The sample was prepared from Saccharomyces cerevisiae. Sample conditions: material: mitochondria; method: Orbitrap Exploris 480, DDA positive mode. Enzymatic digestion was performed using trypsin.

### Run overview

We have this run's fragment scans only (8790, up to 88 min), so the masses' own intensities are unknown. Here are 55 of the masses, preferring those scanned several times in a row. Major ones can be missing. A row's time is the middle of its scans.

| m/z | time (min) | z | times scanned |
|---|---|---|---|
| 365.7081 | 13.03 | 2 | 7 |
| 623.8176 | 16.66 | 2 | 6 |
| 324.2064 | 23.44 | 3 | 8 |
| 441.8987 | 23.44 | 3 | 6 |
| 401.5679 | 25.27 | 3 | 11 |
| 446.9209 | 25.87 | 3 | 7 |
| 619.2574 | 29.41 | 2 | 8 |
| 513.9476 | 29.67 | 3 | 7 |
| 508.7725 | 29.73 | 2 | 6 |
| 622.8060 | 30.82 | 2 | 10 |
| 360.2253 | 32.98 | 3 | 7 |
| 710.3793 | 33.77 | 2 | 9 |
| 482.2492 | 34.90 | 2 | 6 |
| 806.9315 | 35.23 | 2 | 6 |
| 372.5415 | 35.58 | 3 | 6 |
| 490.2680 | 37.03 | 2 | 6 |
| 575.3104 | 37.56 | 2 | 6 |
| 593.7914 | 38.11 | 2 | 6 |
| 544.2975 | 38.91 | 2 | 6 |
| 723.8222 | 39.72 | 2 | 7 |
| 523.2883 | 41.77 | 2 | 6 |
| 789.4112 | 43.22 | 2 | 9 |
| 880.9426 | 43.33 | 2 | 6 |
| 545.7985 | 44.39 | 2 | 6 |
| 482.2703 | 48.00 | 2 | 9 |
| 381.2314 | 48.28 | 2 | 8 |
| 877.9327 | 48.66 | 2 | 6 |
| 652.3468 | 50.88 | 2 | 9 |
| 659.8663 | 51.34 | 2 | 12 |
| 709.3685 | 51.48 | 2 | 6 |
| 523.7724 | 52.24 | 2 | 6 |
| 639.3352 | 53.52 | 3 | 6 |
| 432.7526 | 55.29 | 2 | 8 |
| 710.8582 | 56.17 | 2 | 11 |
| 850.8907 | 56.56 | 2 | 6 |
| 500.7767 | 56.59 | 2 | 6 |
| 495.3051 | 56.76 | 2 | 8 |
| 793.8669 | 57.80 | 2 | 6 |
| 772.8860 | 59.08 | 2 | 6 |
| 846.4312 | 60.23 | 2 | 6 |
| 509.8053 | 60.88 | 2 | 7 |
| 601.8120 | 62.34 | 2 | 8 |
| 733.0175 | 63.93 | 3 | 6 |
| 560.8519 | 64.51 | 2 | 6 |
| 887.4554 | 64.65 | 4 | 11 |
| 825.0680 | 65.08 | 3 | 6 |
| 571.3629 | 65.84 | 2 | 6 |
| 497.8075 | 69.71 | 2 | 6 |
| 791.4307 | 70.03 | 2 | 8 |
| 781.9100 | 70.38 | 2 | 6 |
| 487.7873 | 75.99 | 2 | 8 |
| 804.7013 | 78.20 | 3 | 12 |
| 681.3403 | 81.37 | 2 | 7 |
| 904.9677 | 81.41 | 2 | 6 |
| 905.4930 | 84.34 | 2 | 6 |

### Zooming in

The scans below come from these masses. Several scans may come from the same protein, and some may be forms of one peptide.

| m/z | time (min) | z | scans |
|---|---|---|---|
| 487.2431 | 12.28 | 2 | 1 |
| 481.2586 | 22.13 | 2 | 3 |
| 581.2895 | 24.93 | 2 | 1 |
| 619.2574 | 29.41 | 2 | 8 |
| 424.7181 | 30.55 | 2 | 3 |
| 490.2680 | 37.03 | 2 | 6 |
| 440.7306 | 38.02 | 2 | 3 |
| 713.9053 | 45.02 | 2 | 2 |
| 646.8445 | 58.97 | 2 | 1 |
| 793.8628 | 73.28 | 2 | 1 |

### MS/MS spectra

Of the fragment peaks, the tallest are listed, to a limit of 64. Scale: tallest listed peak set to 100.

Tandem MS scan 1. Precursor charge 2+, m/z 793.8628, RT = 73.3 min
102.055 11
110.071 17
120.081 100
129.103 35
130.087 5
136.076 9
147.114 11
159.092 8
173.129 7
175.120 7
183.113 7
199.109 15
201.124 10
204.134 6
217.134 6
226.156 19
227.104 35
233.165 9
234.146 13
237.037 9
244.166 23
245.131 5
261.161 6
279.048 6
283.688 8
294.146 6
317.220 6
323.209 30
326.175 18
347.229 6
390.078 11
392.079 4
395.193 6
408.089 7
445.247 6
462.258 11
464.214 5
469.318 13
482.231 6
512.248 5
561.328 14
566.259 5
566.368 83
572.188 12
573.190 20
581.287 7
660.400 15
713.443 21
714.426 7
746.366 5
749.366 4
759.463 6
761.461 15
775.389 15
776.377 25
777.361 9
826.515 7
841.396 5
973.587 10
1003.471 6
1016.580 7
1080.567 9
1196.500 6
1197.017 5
Annotated peaks:
- 147.114: y1
- 204.134: y2
- 317.220: y3
- 761.461: y7
- 1080.567: y10
- 279.048: b2
- 408.089: b3
- 129.103: y1-18
- 130.087: y1-17
- 1016.580: y10-64
- 390.078: b3-18
- 102.055: a1
- 445.247: internal PTFV
- 120.081: imm F
Peptide: EC[+45.9877]EVTAM[+15.9949]PTFVLGK
Reliability: good
Other candidates: -
Protein: Thioredoxin-3, mitochondrial (TRX3, P25372)

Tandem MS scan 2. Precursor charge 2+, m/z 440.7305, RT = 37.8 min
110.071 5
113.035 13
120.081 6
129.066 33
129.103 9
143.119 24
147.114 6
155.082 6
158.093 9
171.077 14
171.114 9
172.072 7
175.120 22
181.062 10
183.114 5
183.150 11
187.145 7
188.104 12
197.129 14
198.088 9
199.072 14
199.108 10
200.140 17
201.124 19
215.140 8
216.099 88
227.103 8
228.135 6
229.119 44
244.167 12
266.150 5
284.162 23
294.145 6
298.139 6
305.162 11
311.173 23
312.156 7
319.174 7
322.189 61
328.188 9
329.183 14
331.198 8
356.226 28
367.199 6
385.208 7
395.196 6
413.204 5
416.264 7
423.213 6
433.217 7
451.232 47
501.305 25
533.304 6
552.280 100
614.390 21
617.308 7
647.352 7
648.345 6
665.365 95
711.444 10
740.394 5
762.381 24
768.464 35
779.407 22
Annotated peaks:
- 175.120: y1
- 322.189: y2
- 451.232: y3
- 552.280: y4
- 665.365: y5
- 779.407: y6
- 216.099: b2
- 329.183: b3
- 158.093: y1-17
- 305.162: y2-17
- 433.217: y3-18
- 647.352: y5-18
- 762.381: y6-17
- 198.088: b2-18
- 199.072: b2-17
- 311.173: b3-18
- 312.156: b3-17
- 413.204: b4-17
- 188.104: a2
- 187.145: internal LT-28
- 197.129: internal LT-18
- 200.140: internal NL-28
- 215.140: internal LT
- 228.135: internal NL
- 120.081: imm F
Peptide: TNLTEFR
Reliability: firm
Other candidates: -
Protein: Thioredoxin-3, mitochondrial (TRX3, P25372)

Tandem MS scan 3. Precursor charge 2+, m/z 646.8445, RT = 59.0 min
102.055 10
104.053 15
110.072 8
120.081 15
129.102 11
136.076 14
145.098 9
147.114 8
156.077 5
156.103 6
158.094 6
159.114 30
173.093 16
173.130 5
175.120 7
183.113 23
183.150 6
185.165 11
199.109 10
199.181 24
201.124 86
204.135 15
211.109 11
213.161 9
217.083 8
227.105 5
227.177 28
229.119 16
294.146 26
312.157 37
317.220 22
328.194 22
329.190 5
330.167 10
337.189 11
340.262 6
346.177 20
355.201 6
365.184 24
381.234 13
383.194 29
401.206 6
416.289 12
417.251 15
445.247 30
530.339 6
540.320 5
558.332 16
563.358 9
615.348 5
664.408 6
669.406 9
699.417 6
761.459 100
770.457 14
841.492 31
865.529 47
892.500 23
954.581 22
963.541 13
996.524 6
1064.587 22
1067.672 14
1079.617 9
Relative to scan 1, this peptide measures about 294.04 Da lighter. Shared peaks include scan 1's y1, y2, y3 and y7.
Annotated peaks:
- 147.114: y1
- 204.135: y2
- 317.220: y3
- 416.289: y4
- 563.358: y5
- 664.408: y6
- 761.459: y7
- 381.234: y7^2+
- 892.500: y8
- 963.541: y9
- 1064.587: y10
- 229.119: b2
- 330.167: b3
- 401.206: b4
- 129.102: y1-18
- 211.109: b2-18
- 312.157: b3-18
- 383.194: b4-18
- 102.055: a1
- 201.124: a2
- 145.098: internal TA-28
- 173.093: internal TA
- 185.165: internal VL-28
- 199.109: internal PT
- 213.161: internal VL
- 346.177: internal PTF
- 417.251: internal FVLG
- 445.247: internal PTFV
- 558.332: internal PTFVL
- 104.053: imm M
- 120.081: imm F
Peptide: EVTAMPTFVLGK
Reliability: good
Other candidates: -
Protein: Thioredoxin-3, mitochondrial (TRX3, P25372)

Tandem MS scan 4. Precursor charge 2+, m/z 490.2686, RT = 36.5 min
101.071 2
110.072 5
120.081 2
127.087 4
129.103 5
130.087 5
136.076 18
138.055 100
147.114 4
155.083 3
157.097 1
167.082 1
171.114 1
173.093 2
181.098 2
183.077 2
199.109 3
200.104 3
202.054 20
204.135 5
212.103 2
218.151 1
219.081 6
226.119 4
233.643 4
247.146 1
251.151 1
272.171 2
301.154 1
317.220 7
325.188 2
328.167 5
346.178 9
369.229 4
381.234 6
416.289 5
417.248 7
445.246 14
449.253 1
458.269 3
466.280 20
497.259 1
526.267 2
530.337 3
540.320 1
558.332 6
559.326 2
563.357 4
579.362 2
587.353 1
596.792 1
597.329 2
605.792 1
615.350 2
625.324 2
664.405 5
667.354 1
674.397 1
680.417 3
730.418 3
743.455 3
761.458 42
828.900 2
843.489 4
Compared with scan 1, this peptide measures about 607.19 Da lighter. Recurring here: scan 1's y1, y2, y3 and y7.
Annotated peaks:
- 147.114: y1
- 204.135: y2
- 317.220: y3
- 416.289: y4
- 563.357: y5
- 664.405: y6
- 761.458: y7
- 381.234: y7^2+
- 219.081: b2
- 129.103: y1-18
- 130.087: y1-17
- 743.455: y7-18
- 155.083: b2-64
- 458.269: prec-64^2+
- 328.167: internal PTF-18
- 346.178: internal PTF
- 417.248: internal FVLG
- 445.246: internal PTFV
- 558.332: internal PTFVL
- 615.350: internal PTFVLG
- 120.081: imm F
Peptide: AM[+15.9949]PTFVLGK
Reliability: firm
Other candidates: -
Protein: Thioredoxin-3, mitochondrial (TRX3, P25372)

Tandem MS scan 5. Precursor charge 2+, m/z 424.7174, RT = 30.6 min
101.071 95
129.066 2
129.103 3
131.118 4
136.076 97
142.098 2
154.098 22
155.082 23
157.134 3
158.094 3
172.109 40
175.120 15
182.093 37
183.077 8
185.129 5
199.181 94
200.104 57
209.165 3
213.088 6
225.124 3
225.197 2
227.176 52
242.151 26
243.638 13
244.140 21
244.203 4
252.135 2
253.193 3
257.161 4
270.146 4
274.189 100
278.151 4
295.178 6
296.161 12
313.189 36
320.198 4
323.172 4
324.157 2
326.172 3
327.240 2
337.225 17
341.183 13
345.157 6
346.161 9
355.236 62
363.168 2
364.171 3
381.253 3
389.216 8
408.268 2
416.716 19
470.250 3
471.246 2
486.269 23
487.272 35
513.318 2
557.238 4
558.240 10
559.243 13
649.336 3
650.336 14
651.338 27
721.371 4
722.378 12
Annotated peaks:
- 175.120: y1
- 274.189: y2
- 389.216: y3
- 486.269: y4
- 243.638: y4^2+
- 649.336: y5
- 200.104: b2
- 363.168: b3
- 158.094: y1-17
- 257.161: y2-17
- 182.093: b2-18
- 183.077: b2-17
- 345.157: b3-18
- 557.238: b5-18
- 101.071: a1
- 172.109: a2
- 213.088: internal PD
- 136.076: imm Y
Peptide: QAYPDVR
Reliability: firm
Other candidates: -
Protein: Thioredoxin-3, mitochondrial (TRX3, P25372)

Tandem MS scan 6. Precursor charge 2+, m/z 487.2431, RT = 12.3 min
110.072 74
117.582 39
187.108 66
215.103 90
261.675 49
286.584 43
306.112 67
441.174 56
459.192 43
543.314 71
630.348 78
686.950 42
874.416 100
Annotated peaks:
- 543.314: y5
- 630.348: y6
- 874.416: y8
- 215.103: b2
- 187.108: a2
Peptide: VDESPDIAK
Reliability: firm
Other candidates: -
Protein: Thioredoxin-3, mitochondrial (TRX3, P25372)

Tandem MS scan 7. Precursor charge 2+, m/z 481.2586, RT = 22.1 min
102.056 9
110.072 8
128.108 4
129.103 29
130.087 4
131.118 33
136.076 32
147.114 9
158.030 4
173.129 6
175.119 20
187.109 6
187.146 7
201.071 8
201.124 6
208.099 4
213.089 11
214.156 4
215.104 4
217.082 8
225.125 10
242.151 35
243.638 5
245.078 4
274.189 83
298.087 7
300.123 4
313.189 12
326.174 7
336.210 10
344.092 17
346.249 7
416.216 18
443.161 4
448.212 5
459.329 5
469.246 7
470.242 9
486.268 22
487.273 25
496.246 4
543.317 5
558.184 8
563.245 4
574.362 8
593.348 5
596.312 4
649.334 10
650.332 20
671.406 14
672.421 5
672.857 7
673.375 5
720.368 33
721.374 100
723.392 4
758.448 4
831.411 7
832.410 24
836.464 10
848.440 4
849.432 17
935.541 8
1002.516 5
Against scan 5, this peptide measures about 113.08 Da heavier. Recurring here: that scan's y1, y2, y4, y4^2+ and y5. Shifted by that mass: scan 5's b2 to 313.189 (b3 here).
Annotated peaks:
- 175.119: y1
- 274.189: y2
- 486.268: y4
- 243.638: y4^2+
- 649.334: y5
- 720.368: y6
- 242.151: b2
- 313.189: b3
- 469.246: y4-17
- 831.411: y7-17
- 225.125: b2-17
- 214.156: a2
- 136.076: imm Y
Peptide: IQAYPDVR
Reliability: firm
Other candidates: -
Protein: Thioredoxin-3, mitochondrial (TRX3, P25372)

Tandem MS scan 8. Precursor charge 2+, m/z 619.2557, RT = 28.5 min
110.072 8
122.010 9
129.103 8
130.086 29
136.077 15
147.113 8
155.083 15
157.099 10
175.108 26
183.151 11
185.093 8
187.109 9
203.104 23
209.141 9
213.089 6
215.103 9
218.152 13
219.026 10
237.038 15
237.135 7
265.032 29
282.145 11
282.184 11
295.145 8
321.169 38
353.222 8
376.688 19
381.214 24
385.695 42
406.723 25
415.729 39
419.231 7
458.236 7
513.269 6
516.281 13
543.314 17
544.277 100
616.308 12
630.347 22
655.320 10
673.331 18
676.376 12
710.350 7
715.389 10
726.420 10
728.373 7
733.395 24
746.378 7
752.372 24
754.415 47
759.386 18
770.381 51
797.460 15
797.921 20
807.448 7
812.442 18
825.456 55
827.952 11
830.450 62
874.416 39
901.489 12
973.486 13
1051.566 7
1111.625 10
Compared with scan 6, this peptide measures about 264.03 Da heavier. The peaks in common include that scan's y5, y6 and y8.
Annotated peaks:
- 147.113: y1
- 218.152: y2
- 543.314: y5
- 630.347: y6
- 759.386: y7
- 874.416: y8
- 973.486: y9
- 265.032: b2
- 129.103: y1-18
- 130.086: y1-17
- 122.010: a1
- 237.038: a2
Peptide: C[+45.9877]DVDESPDIAK
Reliability: firm
Other candidates: -
Protein: Thioredoxin-3, mitochondrial (TRX3, P25372)

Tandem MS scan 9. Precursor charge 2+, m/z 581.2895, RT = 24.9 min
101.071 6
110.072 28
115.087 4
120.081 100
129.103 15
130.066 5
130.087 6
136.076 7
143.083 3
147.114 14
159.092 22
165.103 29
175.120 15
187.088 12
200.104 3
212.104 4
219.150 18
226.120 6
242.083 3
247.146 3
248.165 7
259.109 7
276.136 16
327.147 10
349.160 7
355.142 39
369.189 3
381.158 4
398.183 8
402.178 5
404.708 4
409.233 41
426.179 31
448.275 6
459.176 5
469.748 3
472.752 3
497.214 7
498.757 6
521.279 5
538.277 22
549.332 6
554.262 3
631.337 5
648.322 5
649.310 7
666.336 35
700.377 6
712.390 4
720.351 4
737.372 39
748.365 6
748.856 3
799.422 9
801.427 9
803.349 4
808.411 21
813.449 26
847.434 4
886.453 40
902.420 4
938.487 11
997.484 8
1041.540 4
Annotated peaks:
- 147.114: y1
- 248.165: y2
- 448.275: y4
- 549.332: y5
- 712.390: y6
- 799.422: y7
- 886.453: y8
- 276.136: b2
- 129.103: y1-18
- 130.087: y1-17
- 997.484: y9-17
- 498.757: y9-18^2+
- 259.109: b2-17
- 101.071: imm Q
- 120.081: imm F
- 136.076: imm Y
Peptide: FQSSYTSITK
Reliability: good
Other candidates: -
Protein: Thioredoxin-3, mitochondrial (TRX3, P25372)

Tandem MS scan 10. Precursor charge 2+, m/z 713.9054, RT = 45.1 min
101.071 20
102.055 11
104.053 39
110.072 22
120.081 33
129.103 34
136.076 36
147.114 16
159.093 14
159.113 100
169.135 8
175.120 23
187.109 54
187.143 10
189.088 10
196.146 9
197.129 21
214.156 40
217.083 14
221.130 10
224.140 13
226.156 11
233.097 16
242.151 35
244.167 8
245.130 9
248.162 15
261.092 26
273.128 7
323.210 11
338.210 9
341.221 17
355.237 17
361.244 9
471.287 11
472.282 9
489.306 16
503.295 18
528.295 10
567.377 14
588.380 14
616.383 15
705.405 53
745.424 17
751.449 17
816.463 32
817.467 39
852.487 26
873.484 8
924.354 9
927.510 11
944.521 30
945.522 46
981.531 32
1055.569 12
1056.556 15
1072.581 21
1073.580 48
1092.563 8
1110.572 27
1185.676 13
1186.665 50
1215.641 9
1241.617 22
Annotated peaks:
- 175.120: y1
- 503.295: y4
- 616.383: y5
- 745.424: y6
- 816.463: y7
- 944.521: y8
- 1072.581: y9
- 1185.676: y10
- 242.151: b2
- 355.237: b3
- 224.140: b2-18
- 338.210: b3-17
- 101.071: a1
- 214.156: a2
- 102.055: imm E
Peptide: QLLQQAEISQLR
Reliability: firm
Other candidates: -
Protein: Putative metabolite transport protein YDL199C (YDL199C, Q12407)
Looks chimeric with: SVMEETYVQITK [z=2] - y1 147.114, b2 187.109, y2 248.162, y3 361.244, y4 489.306, y7 852.487, y8 981.531, y9 1110.572, y10 1241.617

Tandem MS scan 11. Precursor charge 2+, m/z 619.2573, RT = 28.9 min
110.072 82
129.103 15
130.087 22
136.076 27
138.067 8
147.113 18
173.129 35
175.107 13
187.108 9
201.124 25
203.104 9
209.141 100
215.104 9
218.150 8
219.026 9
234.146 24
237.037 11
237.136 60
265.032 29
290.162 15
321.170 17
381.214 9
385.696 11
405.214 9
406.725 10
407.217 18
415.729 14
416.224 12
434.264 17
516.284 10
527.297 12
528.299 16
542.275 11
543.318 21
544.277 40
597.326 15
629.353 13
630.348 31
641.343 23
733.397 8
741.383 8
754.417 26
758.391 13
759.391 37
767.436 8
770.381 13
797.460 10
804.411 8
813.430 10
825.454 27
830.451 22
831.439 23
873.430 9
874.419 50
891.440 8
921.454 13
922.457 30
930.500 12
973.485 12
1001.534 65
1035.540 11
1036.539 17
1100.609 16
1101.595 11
The same precursor as scan 8 and at about the same time. Recurring here: scan 8's b2, y1, y2, y5, y6, y7, y8 and y9.
Annotated peaks:
- 147.113: y1
- 218.150: y2
- 543.318: y5
- 630.348: y6
- 759.391: y7
- 874.419: y8
- 973.485: y9
- 265.032: b2
- 129.103: y1-18
- 130.087: y1-17
- 201.124: y2-17
- 741.383: y7-18
- 237.037: a2
Peptide: C[+45.9877]DVDESPDIAK
Reliability: firm
Other candidates: -
Protein: Thioredoxin-3, mitochondrial (TRX3, P25372)

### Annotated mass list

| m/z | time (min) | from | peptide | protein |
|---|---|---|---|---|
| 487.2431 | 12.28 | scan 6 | VDESPDIAK | TRX3 |
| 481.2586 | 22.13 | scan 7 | IQAYPDVR | TRX3 |
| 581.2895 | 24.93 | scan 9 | FQSSYTSITK | TRX3 |
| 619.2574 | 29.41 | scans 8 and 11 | C[+45.9877]DVDESPDIAK | TRX3 |
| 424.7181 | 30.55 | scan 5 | QAYPDVR | TRX3 |
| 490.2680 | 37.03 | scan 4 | AM[+15.9949]PTFVLGK | TRX3 |
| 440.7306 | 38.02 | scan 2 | TNLTEFR | TRX3 |
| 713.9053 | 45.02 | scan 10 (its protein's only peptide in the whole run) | QLLQQAEISQLR | YDL199C (rests on one peptide) |
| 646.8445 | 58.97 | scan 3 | EVTAMPTFVLGK | TRX3 |
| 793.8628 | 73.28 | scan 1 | EC[+45.9877]EVTAM[+15.9949]PTFVLGK | TRX3 |

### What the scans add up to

- Scans 1, 2, 3, 4, 5, 6, 7, 8, 9 and 11: 9 peptides of Thioredoxin-3, mitochondrial (TRX3, P25372). These scans cover residues 20-29, 31-37, 69-76 and 80-104 of its 127 residues.